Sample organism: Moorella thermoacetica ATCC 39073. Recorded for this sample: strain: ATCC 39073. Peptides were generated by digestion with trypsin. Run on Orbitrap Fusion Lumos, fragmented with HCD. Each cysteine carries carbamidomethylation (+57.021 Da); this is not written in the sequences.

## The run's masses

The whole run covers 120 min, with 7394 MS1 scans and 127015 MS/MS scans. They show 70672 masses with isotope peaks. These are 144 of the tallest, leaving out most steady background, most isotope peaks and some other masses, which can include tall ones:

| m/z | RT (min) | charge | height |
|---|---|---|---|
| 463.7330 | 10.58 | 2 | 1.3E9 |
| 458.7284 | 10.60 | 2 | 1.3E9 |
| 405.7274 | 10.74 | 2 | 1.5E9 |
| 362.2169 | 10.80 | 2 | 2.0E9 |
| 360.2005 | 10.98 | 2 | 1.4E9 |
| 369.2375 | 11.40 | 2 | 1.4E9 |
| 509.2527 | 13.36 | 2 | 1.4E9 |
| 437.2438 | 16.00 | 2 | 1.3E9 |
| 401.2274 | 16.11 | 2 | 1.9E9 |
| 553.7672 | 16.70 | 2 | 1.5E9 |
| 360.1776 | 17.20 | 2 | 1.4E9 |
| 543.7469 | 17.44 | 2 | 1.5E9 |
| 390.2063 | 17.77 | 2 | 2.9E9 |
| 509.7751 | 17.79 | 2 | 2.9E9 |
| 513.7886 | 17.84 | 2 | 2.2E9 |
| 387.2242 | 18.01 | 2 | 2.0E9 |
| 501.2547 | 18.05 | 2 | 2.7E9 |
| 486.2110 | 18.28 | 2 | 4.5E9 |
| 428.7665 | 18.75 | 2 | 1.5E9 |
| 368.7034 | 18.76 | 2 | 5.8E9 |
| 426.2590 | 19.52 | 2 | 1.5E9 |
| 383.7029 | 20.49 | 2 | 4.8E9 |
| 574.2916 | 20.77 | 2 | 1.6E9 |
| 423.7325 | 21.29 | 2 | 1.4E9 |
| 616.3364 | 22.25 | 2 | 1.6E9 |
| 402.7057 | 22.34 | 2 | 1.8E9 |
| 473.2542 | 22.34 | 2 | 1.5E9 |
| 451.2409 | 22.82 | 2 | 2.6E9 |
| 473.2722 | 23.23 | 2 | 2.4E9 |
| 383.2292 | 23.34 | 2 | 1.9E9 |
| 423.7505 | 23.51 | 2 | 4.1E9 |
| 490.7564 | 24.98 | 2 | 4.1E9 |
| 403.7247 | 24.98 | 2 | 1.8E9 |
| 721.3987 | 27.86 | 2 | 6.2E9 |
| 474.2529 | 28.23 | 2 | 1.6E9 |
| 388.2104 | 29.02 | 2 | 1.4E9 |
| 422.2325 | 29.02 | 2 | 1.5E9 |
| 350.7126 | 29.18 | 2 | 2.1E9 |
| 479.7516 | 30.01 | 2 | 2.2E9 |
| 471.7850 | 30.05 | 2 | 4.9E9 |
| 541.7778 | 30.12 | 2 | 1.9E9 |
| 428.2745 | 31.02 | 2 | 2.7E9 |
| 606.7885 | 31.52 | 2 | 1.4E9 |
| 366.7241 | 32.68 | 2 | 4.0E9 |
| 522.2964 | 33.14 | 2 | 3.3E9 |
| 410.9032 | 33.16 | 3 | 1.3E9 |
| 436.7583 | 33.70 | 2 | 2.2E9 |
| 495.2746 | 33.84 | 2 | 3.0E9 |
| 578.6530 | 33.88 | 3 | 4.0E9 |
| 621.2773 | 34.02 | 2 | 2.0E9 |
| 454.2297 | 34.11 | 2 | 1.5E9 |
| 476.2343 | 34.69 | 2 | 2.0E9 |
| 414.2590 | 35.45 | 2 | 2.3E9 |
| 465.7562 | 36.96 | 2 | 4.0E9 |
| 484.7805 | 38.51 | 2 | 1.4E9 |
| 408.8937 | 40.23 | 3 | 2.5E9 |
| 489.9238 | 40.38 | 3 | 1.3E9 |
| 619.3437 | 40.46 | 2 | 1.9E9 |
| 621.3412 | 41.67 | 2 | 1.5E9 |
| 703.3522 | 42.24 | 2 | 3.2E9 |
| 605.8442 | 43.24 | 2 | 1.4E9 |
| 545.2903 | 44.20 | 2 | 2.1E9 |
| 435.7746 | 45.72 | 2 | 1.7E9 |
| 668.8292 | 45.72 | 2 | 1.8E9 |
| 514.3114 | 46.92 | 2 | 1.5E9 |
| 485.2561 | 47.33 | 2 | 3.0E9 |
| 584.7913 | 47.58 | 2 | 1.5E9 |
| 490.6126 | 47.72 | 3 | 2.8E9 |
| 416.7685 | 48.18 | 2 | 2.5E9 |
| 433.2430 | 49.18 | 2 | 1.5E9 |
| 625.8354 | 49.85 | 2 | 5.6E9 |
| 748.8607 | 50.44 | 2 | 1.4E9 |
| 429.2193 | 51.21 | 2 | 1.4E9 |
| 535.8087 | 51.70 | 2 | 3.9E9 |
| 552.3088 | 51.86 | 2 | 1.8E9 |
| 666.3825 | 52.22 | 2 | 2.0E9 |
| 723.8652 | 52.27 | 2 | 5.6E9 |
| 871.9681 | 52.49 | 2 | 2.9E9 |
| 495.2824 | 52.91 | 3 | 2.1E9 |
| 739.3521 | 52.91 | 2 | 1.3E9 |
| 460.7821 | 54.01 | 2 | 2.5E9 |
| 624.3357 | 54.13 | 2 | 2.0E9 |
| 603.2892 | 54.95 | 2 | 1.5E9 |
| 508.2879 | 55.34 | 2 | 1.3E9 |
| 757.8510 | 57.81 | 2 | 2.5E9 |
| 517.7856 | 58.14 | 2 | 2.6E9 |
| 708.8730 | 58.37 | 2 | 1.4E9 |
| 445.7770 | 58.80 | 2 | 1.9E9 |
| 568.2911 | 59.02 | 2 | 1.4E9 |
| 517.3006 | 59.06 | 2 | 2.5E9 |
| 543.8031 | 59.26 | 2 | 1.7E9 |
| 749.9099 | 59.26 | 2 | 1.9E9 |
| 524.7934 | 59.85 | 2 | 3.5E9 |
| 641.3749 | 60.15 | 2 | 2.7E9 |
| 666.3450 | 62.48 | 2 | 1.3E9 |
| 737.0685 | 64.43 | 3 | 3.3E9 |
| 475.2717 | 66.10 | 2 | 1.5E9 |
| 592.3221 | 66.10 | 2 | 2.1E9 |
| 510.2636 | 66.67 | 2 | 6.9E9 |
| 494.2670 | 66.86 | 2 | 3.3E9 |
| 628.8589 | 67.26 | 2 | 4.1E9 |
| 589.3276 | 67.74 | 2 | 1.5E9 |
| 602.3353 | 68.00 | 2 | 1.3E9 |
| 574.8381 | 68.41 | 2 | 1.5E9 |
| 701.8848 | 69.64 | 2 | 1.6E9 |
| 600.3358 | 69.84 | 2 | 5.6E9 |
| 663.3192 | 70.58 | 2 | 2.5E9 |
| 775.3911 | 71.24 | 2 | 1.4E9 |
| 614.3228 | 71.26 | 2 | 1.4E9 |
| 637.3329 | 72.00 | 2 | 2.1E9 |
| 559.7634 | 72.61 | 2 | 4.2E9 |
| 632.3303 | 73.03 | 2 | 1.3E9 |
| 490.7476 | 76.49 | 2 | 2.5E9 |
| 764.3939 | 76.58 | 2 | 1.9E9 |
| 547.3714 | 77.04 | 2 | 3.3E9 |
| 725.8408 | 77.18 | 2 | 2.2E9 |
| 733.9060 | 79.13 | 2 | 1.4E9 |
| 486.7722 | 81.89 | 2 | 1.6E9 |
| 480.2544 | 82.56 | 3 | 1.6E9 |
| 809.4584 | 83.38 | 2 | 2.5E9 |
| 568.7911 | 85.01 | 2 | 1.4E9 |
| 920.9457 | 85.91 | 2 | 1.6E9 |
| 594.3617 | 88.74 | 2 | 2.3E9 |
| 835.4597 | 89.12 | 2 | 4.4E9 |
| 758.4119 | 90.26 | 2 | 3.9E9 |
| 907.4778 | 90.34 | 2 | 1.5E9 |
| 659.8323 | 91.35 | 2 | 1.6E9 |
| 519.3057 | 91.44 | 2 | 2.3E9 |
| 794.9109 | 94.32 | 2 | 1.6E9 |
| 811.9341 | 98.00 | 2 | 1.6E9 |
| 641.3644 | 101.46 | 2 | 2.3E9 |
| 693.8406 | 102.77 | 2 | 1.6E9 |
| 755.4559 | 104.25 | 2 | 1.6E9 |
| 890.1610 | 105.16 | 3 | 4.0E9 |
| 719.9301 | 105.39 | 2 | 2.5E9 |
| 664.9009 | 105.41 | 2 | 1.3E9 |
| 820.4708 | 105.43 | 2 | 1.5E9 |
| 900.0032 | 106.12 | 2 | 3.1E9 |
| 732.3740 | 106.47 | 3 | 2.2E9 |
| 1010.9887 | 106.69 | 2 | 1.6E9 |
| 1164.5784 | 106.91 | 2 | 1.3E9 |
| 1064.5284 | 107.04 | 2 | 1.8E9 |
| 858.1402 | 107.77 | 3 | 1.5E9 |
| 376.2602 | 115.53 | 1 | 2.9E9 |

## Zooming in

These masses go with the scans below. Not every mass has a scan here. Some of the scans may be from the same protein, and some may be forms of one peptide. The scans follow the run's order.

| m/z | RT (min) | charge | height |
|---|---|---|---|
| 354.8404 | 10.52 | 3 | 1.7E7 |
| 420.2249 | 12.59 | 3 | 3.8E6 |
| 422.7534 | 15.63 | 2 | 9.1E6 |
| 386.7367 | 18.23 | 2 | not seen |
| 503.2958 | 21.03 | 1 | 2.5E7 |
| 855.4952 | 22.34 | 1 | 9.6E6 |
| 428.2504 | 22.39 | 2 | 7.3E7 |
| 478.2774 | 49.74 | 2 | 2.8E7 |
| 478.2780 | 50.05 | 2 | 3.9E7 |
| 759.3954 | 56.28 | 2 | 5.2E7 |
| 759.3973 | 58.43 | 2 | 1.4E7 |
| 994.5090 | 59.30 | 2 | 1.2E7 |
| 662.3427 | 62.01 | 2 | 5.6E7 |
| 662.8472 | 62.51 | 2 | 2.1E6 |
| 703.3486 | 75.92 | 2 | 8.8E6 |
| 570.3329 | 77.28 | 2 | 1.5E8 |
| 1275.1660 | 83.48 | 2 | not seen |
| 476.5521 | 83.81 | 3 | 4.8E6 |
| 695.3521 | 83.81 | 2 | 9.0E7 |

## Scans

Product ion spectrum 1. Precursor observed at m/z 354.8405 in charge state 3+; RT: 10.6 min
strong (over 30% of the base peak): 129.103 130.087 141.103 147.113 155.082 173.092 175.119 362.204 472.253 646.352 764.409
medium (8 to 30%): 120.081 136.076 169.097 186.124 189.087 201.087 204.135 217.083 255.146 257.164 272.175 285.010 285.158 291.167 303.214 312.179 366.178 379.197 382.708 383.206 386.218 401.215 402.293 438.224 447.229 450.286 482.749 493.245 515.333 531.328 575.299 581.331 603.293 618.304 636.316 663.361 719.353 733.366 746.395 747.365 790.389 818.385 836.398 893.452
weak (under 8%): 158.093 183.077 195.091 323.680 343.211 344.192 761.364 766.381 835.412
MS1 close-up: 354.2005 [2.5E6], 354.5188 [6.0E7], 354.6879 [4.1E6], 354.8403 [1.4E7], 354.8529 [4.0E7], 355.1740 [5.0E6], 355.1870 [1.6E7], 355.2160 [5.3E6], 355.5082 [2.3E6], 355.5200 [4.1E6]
Annotation: 175.119 y(1), 303.214 y(2), 531.328 y(4), 646.352 y(5), 323.680 y(5) 2+, 201.087 b(2), 158.093 y(1)-NH3, 257.164 y(4)-H2O 2+, 379.197 y(6)-H2O 2+, 183.077 b(2)-H2O, 173.092 a(2)
Top candidate: EASEDEVKR
Assignment confidence: 99%
Protein: Ribosome-recycling factor (frr, Q2RJP0)

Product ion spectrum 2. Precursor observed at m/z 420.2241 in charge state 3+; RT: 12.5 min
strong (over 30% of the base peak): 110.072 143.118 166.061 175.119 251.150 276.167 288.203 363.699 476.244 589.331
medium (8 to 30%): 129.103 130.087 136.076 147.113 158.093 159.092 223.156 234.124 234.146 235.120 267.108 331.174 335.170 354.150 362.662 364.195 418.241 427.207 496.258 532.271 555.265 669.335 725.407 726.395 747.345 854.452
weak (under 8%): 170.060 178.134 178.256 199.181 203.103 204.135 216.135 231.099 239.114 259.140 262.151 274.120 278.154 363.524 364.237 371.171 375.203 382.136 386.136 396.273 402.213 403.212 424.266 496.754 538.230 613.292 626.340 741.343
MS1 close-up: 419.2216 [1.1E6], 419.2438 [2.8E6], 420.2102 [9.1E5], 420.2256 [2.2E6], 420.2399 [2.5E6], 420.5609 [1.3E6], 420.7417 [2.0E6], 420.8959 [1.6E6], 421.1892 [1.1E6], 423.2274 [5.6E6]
Annotation: no ion series assigned
Top candidate: no reliable match

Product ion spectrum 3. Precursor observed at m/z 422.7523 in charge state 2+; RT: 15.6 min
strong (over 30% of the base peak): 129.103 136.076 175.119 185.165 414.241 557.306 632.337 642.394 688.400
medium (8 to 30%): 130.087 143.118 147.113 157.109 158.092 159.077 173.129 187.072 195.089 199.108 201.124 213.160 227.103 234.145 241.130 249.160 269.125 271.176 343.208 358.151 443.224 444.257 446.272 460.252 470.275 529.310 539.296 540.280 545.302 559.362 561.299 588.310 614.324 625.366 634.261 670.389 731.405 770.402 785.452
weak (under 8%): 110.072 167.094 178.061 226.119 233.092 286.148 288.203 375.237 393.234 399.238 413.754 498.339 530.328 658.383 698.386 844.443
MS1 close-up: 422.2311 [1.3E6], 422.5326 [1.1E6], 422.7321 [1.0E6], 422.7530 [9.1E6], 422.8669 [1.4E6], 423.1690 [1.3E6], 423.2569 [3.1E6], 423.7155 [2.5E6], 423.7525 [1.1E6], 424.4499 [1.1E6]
Annotation: 175.119 y(1), 288.203 y(2), 375.237 y(3), 446.272 y(4), 559.362 y(5), 688.400 y(6), 286.148 b(2), 399.238 b(3), 470.275 b(4), 557.306 b(5), 670.389 b(6), 157.109 y(1)-H2O, 158.092 y(1)-NH3, 271.176 y(2)-NH3, 269.125 b(2)-NH3, 539.296 b(5)-H2O, 540.280 b(5)-NH3, 529.310 a(5), 642.394 a(6), 413.754 precursor-H2O 2+, 414.241 precursor-NH3 2+
Top candidate: RELASLR
Assignment confidence: 99%
Protein: Ribosome-recycling factor (frr, Q2RJP0)

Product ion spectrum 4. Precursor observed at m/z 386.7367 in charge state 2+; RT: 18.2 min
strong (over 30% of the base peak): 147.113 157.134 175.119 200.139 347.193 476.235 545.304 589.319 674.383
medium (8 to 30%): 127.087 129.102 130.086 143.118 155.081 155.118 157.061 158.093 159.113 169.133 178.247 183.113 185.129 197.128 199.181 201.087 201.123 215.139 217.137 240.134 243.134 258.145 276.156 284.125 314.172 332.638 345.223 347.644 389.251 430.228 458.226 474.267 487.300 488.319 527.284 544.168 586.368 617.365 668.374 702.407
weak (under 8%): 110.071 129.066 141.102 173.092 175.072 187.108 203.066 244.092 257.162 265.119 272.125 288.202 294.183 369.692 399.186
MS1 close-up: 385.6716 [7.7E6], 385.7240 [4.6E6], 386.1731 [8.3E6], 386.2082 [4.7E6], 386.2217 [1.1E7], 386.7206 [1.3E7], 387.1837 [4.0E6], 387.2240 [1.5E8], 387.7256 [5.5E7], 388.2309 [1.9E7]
Annotation: 175.119 y(1), 288.202 y(2), 345.223 y(3), 474.267 y(4), 200.139 b(2), 158.093 y(1)-NH3, 314.172 y(6)-NH3 2+, 183.113 b(2)-NH3
Top candidate: KAVEGLR
Assignment confidence: 85%
Protein: Ribosome-recycling factor (frr, Q2RJP0)
Likely interfering peptide: ALIEAEK/2 at m/z 387.22, with 147.113 y(1), 185.129 b(2), 276.156 y(2), 347.193 y(3), 476.235 y(4), 589.319 y(5), 702.407 y(6)

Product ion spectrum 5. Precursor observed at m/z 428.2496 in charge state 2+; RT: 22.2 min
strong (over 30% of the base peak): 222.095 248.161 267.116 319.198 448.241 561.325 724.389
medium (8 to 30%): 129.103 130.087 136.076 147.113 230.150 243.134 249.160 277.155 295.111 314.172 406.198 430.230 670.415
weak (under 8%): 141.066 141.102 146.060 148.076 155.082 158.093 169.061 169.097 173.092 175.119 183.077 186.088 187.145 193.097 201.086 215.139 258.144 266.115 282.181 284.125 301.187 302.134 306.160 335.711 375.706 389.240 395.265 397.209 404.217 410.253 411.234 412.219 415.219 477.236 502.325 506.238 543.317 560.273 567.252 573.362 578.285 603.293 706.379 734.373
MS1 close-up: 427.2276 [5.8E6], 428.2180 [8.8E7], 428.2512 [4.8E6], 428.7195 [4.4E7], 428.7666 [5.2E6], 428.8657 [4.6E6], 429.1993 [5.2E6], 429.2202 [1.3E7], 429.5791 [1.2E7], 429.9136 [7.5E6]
Annotation: 147.113 y(1), 389.240 y(3), 502.325 y(4), 573.362 y(5), 670.415 y(6), 335.711 y(6) 2+, 186.088 b(2), 129.103 y(1)-H2O, 130.087 y(1)-NH3, 258.144 y(2)-H2O, 169.061 b(2)-NH3, 266.115 b(3)-NH3, 158.093 a(2)
Top candidate: ANPALLEK
Assignment confidence: 90%
Protein: Ribosome-recycling factor (frr, Q2RJP0)
Likely interfering peptide: MYIEATK/2 at m/z 428.22, with 248.161 y(2), 295.111 b(2), 319.198 y(3), 448.241 y(4), 561.325 y(5), 724.389 y(6)

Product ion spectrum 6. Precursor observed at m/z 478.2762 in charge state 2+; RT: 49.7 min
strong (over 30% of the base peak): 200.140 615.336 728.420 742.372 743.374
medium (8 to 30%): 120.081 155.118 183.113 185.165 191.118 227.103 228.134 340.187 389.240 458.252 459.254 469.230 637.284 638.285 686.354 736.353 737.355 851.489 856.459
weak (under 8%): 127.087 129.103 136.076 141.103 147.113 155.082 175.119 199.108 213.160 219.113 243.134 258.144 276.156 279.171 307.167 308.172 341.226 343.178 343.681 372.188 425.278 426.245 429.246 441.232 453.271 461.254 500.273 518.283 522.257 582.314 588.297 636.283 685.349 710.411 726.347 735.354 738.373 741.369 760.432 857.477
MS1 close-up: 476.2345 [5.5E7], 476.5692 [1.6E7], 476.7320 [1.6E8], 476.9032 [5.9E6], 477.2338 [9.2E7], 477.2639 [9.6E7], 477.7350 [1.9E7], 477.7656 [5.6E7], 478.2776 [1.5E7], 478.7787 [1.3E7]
Annotation: 147.113 y(1), 276.156 y(2), 389.240 y(3), 518.283 y(4), 615.336 y(5), 308.172 y(5) 2+, 728.420 y(6), 228.134 b(2), 129.103 y(1)-H2O, 258.144 y(2)-H2O, 500.273 y(4)-H2O, 710.411 y(6)-H2O, 200.140 a(2), 340.187 LPE internal, 453.271 ILPE internal, 469.230 PEIE internal
Top candidate: NILPEIEK
Assignment confidence: 99%
Protein: Ribosome-recycling factor (frr, Q2RJP0)

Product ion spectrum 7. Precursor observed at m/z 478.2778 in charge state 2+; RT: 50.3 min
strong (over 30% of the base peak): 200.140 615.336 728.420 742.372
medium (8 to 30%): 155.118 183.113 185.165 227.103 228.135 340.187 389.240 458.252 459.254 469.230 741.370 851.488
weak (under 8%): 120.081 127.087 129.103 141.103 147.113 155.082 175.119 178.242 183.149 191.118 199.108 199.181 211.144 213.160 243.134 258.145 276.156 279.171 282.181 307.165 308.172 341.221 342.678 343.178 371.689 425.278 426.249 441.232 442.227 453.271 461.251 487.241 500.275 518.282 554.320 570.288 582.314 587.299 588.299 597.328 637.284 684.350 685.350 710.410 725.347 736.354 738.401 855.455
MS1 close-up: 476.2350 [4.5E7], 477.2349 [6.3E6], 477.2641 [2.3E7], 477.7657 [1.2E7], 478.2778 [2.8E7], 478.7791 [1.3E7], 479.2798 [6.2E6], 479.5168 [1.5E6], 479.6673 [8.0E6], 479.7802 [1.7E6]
The same precursor as scan 6. Recurring here: scan 6's b(2), y(1), y(2), y(3), y(4), y(5), y(5) 2+ and y(6).
Annotation: 147.113 y(1), 276.156 y(2), 389.240 y(3), 518.282 y(4), 615.336 y(5), 308.172 y(5) 2+, 728.420 y(6), 228.135 b(2), 341.221 b(3), 129.103 y(1)-H2O, 258.145 y(2)-H2O, 500.275 y(4)-H2O, 597.328 y(5)-H2O, 710.410 y(6)-H2O, 200.140 a(2), 183.149 LP-CO internal, 199.108 PE-CO internal, 211.144 LP internal, 227.103 PE internal, 243.134 EI internal, 340.187 LPE internal, 453.271 ILPE internal, 469.230 PEIE internal
Top candidate: NILPEIEK
Assignment confidence: 99%
Protein: Ribosome-recycling factor (frr, Q2RJP0)
Likely interfering peptide: VLGPEPWR/2 at m/z 477.26, with 175.119 y(1), 213.160 b(2), 458.252 y(3), 587.299 y(4), 684.350 y(5), 741.370 y(6)

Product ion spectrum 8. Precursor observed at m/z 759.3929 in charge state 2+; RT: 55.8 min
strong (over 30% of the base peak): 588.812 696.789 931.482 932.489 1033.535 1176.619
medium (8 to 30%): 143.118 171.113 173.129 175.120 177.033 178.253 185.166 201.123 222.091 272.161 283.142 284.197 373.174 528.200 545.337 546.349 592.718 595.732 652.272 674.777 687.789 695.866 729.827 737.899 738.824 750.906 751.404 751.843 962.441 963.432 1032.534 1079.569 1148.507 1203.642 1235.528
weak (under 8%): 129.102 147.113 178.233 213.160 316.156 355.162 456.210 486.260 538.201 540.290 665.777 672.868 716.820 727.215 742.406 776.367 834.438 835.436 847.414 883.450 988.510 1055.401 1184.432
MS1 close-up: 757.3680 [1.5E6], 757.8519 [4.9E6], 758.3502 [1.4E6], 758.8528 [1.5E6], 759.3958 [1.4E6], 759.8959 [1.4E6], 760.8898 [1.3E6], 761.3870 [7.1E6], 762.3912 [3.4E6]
Annotation: 175.120 y(1), 545.337 y(5), 834.438 y(8), 931.482 y(9), 1032.534 y(10), 316.156 b(3), 373.174 b(4), 486.260 b(5), 355.162 b(4)-H2O, 835.436 y(8) isotope
Top candidate: SDLGLTPSSDGTVIR
Assignment confidence: 98%
Protein: Ribosome-recycling factor (frr, Q2RJP0)

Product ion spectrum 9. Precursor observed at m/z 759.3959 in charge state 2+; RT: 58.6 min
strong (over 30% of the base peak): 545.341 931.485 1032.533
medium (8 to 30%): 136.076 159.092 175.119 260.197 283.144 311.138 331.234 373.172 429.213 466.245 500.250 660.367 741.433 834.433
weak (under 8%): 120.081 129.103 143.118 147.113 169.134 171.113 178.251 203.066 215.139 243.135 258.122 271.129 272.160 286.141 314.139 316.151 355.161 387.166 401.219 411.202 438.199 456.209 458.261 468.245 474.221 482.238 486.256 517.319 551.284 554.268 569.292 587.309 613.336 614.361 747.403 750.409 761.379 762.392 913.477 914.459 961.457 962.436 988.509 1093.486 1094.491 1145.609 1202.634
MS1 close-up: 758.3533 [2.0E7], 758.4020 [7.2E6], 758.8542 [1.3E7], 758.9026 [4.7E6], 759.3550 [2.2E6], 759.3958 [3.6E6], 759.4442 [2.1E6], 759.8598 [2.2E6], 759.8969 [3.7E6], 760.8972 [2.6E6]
Same precursor as scan 8, but 3 min later. Shared peaks include that scan's b(3), b(4), b(5), y(1), y(5), y(8), y(9) and y(10).
Annotation: 175.119 y(1), 545.341 y(5), 660.367 y(6), 747.403 y(7), 834.433 y(8), 931.485 y(9), 466.245 y(9) 2+, 1032.533 y(10), 1145.609 y(11), 1202.634 y(12), 203.066 b(2), 316.151 b(3), 373.172 b(4), 486.256 b(5), 587.309 b(6), 913.477 y(9)-H2O, 914.459 y(9)-NH3, 355.161 b(4)-H2O, 468.245 b(5)-H2O, 569.292 b(6)-H2O, 458.261 a(5), 143.118 LG-CO internal, 171.113 LG internal, 215.139 LT internal, 272.160 GLT internal, 286.141 DLG internal
Top candidate: SDLGLTPSSDGTVIR
Assignment confidence: 99%
Protein: Ribosome-recycling factor (frr, Q2RJP0)

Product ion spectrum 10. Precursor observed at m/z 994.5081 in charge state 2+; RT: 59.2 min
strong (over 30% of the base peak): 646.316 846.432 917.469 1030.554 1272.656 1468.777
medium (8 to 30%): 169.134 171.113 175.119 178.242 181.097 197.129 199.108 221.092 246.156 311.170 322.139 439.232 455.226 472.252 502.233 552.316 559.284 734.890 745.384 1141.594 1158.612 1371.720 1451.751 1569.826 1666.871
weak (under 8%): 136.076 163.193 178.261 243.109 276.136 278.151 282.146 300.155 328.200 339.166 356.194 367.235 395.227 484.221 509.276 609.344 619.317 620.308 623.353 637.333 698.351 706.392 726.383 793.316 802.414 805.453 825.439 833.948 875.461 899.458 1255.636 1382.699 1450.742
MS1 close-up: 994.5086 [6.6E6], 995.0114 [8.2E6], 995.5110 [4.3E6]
Annotation: 175.119 y(1), 246.156 y(2), 472.252 y(4), 559.284 y(5), 646.316 y(6), 745.384 y(7), 846.432 y(8), 917.469 y(9), 1030.554 y(10), 1158.612 y(11), 1272.656 y(12), 1371.720 y(13), 1468.777 y(14), 734.890 y(14) 2+, 1569.826 y(15), 1666.871 y(16), 833.948 y(16) 2+, 221.092 b(2), 322.139 b(3), 455.226 y(4)-NH3, 899.458 y(9)-H2O, 1141.594 y(11)-NH3, 1255.636 y(12)-NH3, 1451.751 y(14)-NH3, 726.383 y(14)-NH3 2+, 875.461 y(17)-H2O 2+, 502.233 b(5)-H2O, 698.351 b(7)-H2O, 169.134 PV-CO internal, 171.113 TP-CO internal, 181.097 TP-H2O internal, 197.129 PV internal, 199.108 TP internal, 243.109 NQ internal, 282.146 TPT-H2O internal, 300.155 TPT internal, 311.170 PVN internal, 356.194 NQL internal, 395.227 PTPV internal, 439.232 PVNQ internal, 552.316 PVNQL internal, 623.353 PVNQLA internal, 637.333 PTPVNQ internal, 136.076 immonium Y
Top candidate: YGTPTPVNQLATVSSPEAR
Assignment confidence: 99%
Protein: Ribosome-recycling factor (frr, Q2RJP0)

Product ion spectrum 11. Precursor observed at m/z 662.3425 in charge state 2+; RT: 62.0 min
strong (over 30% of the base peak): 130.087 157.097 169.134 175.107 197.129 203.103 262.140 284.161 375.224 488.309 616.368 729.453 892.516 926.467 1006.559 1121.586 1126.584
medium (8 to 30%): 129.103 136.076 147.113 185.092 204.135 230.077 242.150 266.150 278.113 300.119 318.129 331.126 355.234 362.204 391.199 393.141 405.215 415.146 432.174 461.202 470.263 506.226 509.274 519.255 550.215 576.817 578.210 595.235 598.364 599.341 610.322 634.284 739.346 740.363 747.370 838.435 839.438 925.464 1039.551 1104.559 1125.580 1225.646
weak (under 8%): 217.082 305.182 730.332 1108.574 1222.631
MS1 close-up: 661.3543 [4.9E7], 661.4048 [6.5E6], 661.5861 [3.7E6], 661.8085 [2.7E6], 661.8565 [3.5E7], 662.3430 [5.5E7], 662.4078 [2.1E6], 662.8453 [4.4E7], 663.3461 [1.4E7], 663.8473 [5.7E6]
Annotation: 147.113 y(1), 262.140 y(2), 375.224 y(3), 488.309 y(4), 616.368 y(5), 729.453 y(6), 892.516 y(7), 1006.559 y(8), 1121.586 y(9), 1222.631 y(10), 203.103 b(2), 318.129 b(3), 432.174 b(4), 595.235 b(5), 129.103 y(1)-H2O, 130.087 y(1)-NH3, 599.341 y(5)-NH3, 1104.559 y(9)-NH3, 185.092 b(2)-H2O, 300.119 b(3)-H2O, 415.146 b(4)-NH3, 578.210 b(5)-NH3, 175.107 a(2), 217.082 TD internal, 230.077 DN internal, 242.150 IQ internal, 278.113 NY internal, 331.126 TDN internal, 355.234 IQI internal, 391.199 NYI internal, 393.141 DNY internal, 405.215 YIQ internal, 470.263 QIID internal, 506.226 DNYI internal, 519.255 NYIQ internal, 136.076 immonium Y
Top candidate: TTDNYIQIIDK
Assignment confidence: 99%
Protein: Ribosome-recycling factor (frr, Q2RJP0)

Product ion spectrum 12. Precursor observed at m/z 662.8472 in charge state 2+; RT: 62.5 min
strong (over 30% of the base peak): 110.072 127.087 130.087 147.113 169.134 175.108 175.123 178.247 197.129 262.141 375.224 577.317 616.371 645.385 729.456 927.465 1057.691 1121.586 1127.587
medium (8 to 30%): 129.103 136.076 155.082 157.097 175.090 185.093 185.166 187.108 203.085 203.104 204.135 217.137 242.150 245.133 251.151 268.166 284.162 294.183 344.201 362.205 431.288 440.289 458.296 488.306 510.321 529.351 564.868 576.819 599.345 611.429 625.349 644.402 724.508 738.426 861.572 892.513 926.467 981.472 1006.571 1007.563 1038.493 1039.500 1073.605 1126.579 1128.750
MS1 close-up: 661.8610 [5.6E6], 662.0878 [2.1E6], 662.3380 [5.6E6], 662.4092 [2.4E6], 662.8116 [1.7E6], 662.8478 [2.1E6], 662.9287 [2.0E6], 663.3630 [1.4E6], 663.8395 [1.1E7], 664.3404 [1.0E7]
Annotation: 147.113 y(1), 262.141 y(2), 375.224 y(3), 488.306 y(4), 616.371 y(5), 729.456 y(6), 892.513 y(7), 1006.571 y(8), 1121.586 y(9), 203.104 b(2), 129.103 y(1)-H2O, 130.087 y(1)-NH3, 599.345 y(5)-NH3, 185.093 b(2)-H2O, 175.108 a(2), 136.076 immonium Y
Top candidate: TTDNYIQIIDK isolated at M+1
Assignment confidence: 99%
Protein: Ribosome-recycling factor (frr, Q2RJP0)

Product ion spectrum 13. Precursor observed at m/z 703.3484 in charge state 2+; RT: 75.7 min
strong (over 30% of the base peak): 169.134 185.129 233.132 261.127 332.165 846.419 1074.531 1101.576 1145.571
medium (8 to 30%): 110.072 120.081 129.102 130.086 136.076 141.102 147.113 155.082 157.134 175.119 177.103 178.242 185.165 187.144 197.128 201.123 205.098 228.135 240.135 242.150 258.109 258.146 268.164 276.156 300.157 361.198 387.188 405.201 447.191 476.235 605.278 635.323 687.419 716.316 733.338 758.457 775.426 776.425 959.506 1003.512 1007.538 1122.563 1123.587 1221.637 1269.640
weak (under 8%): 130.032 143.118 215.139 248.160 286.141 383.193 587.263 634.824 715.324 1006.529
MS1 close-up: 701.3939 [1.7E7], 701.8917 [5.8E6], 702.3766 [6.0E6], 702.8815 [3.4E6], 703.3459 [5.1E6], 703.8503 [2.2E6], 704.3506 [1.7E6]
Annotation: 147.113 y(1), 276.156 y(2), 405.201 y(3), 476.235 y(4), 605.278 y(5), 733.338 y(6), 846.419 y(7), 959.506 y(8), 1074.531 y(9), 1145.571 y(10), 261.127 b(2), 332.165 b(3), 447.191 b(4), 129.102 y(1)-H2O, 130.086 y(1)-NH3, 258.146 y(2)-H2O, 387.188 y(3)-H2O, 587.263 y(5)-H2O, 715.324 y(6)-H2O, 716.316 y(6)-NH3, 197.128 b(2)-CH4SO, 268.164 b(3)-CH4SO, 383.193 b(4)-CH4SO, 233.132 a(2), 157.134 LA-CO internal, 185.129 LA internal, 242.150 LQ internal, 258.109 QE internal, 300.157 LAD internal
Top candidate: M[+15.9949]LADILQEAEEK
Assignment confidence: 99%
Protein: Ribosome-recycling factor (frr, Q2RJP0)

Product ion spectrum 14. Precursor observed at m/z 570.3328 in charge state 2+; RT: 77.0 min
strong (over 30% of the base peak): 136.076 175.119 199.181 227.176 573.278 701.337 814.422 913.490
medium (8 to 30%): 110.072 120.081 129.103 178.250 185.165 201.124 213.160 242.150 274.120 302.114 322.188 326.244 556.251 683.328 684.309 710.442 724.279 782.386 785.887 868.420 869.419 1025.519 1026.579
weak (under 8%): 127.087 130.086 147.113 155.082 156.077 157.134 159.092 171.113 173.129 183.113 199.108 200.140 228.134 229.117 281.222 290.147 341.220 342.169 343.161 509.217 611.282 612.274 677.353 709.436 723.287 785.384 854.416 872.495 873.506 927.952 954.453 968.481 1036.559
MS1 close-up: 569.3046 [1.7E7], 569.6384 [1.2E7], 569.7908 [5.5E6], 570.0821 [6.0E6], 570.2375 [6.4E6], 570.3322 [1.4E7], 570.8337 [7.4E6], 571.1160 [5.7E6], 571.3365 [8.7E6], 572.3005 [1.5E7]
Annotation: 175.119 y(1), 290.147 y(2), 573.278 y(4), 701.337 y(5), 814.422 y(6), 913.490 y(7), 1026.579 y(8), 227.176 b(2), 326.244 b(3), 556.251 y(4)-NH3, 683.328 y(5)-H2O, 684.309 y(5)-NH3, 342.169 y(5)-H2O 2+, 199.181 a(2), 185.165 LV-CO internal, 213.160 LV internal, 242.150 IQ internal, 274.120 WD-CO internal, 302.114 WD internal, 341.220 VIQ internal, 159.092 immonium W
Top candidate: LLVIQPWDR
Assignment confidence: 99%
Protein: Ribosome-recycling factor (frr, Q2RJP0)

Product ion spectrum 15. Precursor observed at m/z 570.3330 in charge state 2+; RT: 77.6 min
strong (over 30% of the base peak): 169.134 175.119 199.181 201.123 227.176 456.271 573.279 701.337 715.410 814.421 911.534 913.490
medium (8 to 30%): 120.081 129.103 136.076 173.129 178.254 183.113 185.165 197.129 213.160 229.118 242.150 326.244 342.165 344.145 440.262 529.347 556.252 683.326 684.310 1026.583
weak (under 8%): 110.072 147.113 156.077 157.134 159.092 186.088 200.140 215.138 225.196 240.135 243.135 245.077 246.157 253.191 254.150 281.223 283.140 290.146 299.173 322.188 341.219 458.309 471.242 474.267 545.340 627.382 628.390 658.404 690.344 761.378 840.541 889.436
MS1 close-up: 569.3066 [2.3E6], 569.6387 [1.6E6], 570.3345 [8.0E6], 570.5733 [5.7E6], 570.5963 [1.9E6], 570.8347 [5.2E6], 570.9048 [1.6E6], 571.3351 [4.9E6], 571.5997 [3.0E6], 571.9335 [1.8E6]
The same precursor as scan 14. Recurring here: that scan's b(3), y(1), y(2), y(4), y(5), y(6), y(7) and y(8).
Annotation: 175.119 y(1), 290.146 y(2), 573.279 y(4), 701.337 y(5), 814.421 y(6), 913.490 y(7), 1026.583 y(8), 227.176 b(2), 326.244 b(3), 556.252 y(4)-NH3, 683.326 y(5)-H2O, 684.310 y(5)-NH3, 342.165 y(5)-H2O 2+, 199.181 a(2), 185.165 LV-CO internal, 213.160 LV internal, 242.150 IQ internal, 341.219 VIQ internal, 159.092 immonium W
Top candidate: LLVIQPWDR
Assignment confidence: 99%
Protein: Ribosome-recycling factor (frr, Q2RJP0)

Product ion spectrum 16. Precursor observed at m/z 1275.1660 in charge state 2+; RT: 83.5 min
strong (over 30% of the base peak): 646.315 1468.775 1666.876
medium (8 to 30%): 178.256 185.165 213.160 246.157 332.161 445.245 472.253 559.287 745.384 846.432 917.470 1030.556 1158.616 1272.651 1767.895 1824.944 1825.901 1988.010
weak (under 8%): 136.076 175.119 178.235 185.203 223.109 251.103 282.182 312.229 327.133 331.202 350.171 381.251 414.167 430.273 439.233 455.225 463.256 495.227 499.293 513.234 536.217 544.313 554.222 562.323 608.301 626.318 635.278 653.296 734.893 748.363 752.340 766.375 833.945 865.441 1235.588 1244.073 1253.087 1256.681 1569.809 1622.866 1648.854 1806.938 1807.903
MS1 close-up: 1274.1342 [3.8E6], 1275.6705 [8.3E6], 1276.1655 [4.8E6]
Compared with scan 10, this peptide measures about 561.32 Da heavier. Shared peaks include scan 10's y(9), y(10), y(11), y(12), y(14), y(14) 2+, y(16) and y(16) 2+.
Annotation: 175.119 y(1), 246.157 y(2), 472.253 y(4), 559.287 y(5), 646.315 y(6), 745.384 y(7), 846.432 y(8), 917.470 y(9), 1030.556 y(10), 1158.616 y(11), 1272.651 y(12), 1468.775 y(14), 734.893 y(14) 2+, 1666.876 y(16), 833.945 y(16) 2+, 1824.944 y(18), 1988.010 y(19), 213.160 b(2), 312.229 b(3), 562.323 b(5), 455.225 y(4)-NH3, 1648.854 y(16)-H2O, 1806.938 y(18)-H2O, 381.251 b(4)-H2O, 544.313 b(5)-H2O, 865.441 b(8)-H2O, 185.165 a(2), 223.109 SY-CO internal, 251.103 SY internal, 327.133 YY internal, 332.161 VSY-H2O internal, 350.171 VSY internal, 414.167 SYY internal, 439.233 PVNQ internal, 463.256 LVSY internal, 513.234 VSYY internal, 136.076 immonium Y
Top candidate: VLVSYYGTPTPVNQLATVSSPEAR
Assignment confidence: 99%
Protein: Ribosome-recycling factor (frr, Q2RJP0)

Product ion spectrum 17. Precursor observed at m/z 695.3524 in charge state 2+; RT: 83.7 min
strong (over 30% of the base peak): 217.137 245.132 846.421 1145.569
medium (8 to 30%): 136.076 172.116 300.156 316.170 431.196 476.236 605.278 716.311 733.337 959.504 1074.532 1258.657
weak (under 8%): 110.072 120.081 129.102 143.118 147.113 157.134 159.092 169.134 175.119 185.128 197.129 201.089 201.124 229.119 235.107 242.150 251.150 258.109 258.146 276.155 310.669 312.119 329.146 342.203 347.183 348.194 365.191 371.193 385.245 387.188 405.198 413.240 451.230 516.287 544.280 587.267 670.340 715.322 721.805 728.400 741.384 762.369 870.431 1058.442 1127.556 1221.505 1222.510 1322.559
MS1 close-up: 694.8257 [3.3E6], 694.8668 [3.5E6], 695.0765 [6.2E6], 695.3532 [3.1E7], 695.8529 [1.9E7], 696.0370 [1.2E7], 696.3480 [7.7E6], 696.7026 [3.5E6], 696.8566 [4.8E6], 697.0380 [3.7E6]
Relative to scan 13, the neutral mass is about 15.99 Da lighter. Shared peaks include scan 13's y(3), y(4), y(5), y(6), y(7), y(8), y(9) and y(10). Moved by the same mass: that scan's b(2) to 245.132, b(3) to 316.170, b(4) to 431.196.
Annotation: 147.113 y(1), 276.155 y(2), 405.198 y(3), 476.236 y(4), 605.278 y(5), 733.337 y(6), 846.421 y(7), 959.504 y(8), 1074.532 y(9), 1145.569 y(10), 1258.657 y(11), 245.132 b(2), 316.170 b(3), 431.196 b(4), 544.280 b(5), 129.102 y(1)-H2O, 258.146 y(2)-H2O, 387.188 y(3)-H2O, 587.267 y(5)-H2O, 715.322 y(6)-H2O, 716.311 y(6)-NH3, 1127.556 y(10)-H2O, 217.137 a(2), 516.287 a(5), 157.134 LA-CO internal, 185.128 LA internal, 201.089 EA internal, 201.124 DI-CO internal, 229.119 DI internal, 242.150 LQ internal, 258.109 QE internal, 300.156 LAD internal, 329.146 QEA internal, 342.203 DIL internal, 371.193 LQE internal, 413.240 LADI internal
Top candidate: MLADILQEAEEK
Assignment confidence: 99%
Protein: Ribosome-recycling factor (frr, Q2RJP0)

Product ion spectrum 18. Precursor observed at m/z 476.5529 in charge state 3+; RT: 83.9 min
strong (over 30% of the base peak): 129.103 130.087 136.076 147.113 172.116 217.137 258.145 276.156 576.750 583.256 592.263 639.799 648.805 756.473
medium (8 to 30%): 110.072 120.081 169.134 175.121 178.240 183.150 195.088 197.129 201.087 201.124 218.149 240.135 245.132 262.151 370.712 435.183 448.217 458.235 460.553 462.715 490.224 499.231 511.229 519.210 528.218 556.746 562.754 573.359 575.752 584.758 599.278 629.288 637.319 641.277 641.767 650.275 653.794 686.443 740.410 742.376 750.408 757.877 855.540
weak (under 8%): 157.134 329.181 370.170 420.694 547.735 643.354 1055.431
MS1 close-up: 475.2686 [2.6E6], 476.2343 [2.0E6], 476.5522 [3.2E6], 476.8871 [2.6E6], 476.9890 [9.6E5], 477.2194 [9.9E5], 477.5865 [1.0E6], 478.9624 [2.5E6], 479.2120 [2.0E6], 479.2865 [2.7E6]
Compared with scan 17, the neutral mass is about 37.95 Da heavier. Shared peaks include scan 17's b(2), y(1) and y(2).
Annotation: 147.113 y(1), 276.156 y(2), 499.231 y(8) 2+, 556.746 y(9) 2+, 592.263 y(10) 2+, 648.805 y(11) 2+, 245.132 b(2), 129.103 y(1)-H2O, 130.087 y(1)-NH3, 258.145 y(2)-H2O, 490.224 y(8)-H2O 2+, 547.735 y(9)-H2O 2+, 583.256 y(10)-H2O 2+, 639.799 y(11)-H2O 2+, 217.137 a(2), 201.087 AE internal
Top candidate: MLADILQEAEEK with a calcium ion in place of two protons (+37.947 Da) (unlocalised)
Assignment confidence: 90%
Protein: Ribosome-recycling factor (frr, Q2RJP0)

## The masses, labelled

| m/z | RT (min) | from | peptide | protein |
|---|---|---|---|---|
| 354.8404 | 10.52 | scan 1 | EASEDEVKR | frr |
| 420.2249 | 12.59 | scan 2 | unlabelled | - |
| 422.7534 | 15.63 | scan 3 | RELASLR | frr |
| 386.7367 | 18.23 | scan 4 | KAVEGLR | frr |
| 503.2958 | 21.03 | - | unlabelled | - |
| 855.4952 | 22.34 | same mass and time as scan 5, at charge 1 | ANPALLEK | frr |
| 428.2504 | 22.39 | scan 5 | ANPALLEK | frr |
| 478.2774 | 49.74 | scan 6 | NILPEIEK | frr |
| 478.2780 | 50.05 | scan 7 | NILPEIEK | frr |
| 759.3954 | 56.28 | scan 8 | SDLGLTPSSDGTVIR | frr |
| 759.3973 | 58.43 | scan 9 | SDLGLTPSSDGTVIR | frr |
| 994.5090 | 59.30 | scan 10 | YGTPTPVNQLATVSSPEAR | frr |
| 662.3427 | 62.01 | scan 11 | TTDNYIQIIDK | frr |
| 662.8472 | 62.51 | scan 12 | TTDNYIQIIDK isolated at M+1 | frr |
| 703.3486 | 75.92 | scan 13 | M[+15.9949]LADILQEAEEK | frr |
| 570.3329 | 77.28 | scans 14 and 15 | LLVIQPWDR | frr |
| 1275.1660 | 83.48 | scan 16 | VLVSYYGTPTPVNQLATVSSPEAR | frr |
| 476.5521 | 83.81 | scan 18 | MLADILQEAEEK plus a calcium ion in place of two protons (+37.947 Da), site not determined | frr |
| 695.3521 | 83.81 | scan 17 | MLADILQEAEEK | frr |

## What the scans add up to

- Scans 1, 3, 4, 5, 6, 7, 8, 9, 10, 11, 12, 13, 14, 15, 16, 17 and 18: 11 peptides of Ribosome-recycling factor (frr, Q2RJP0). These scans cover residues 1-12, 15-28, 32-80, 85-99, 147-155 and 163-173 of its 185 residues.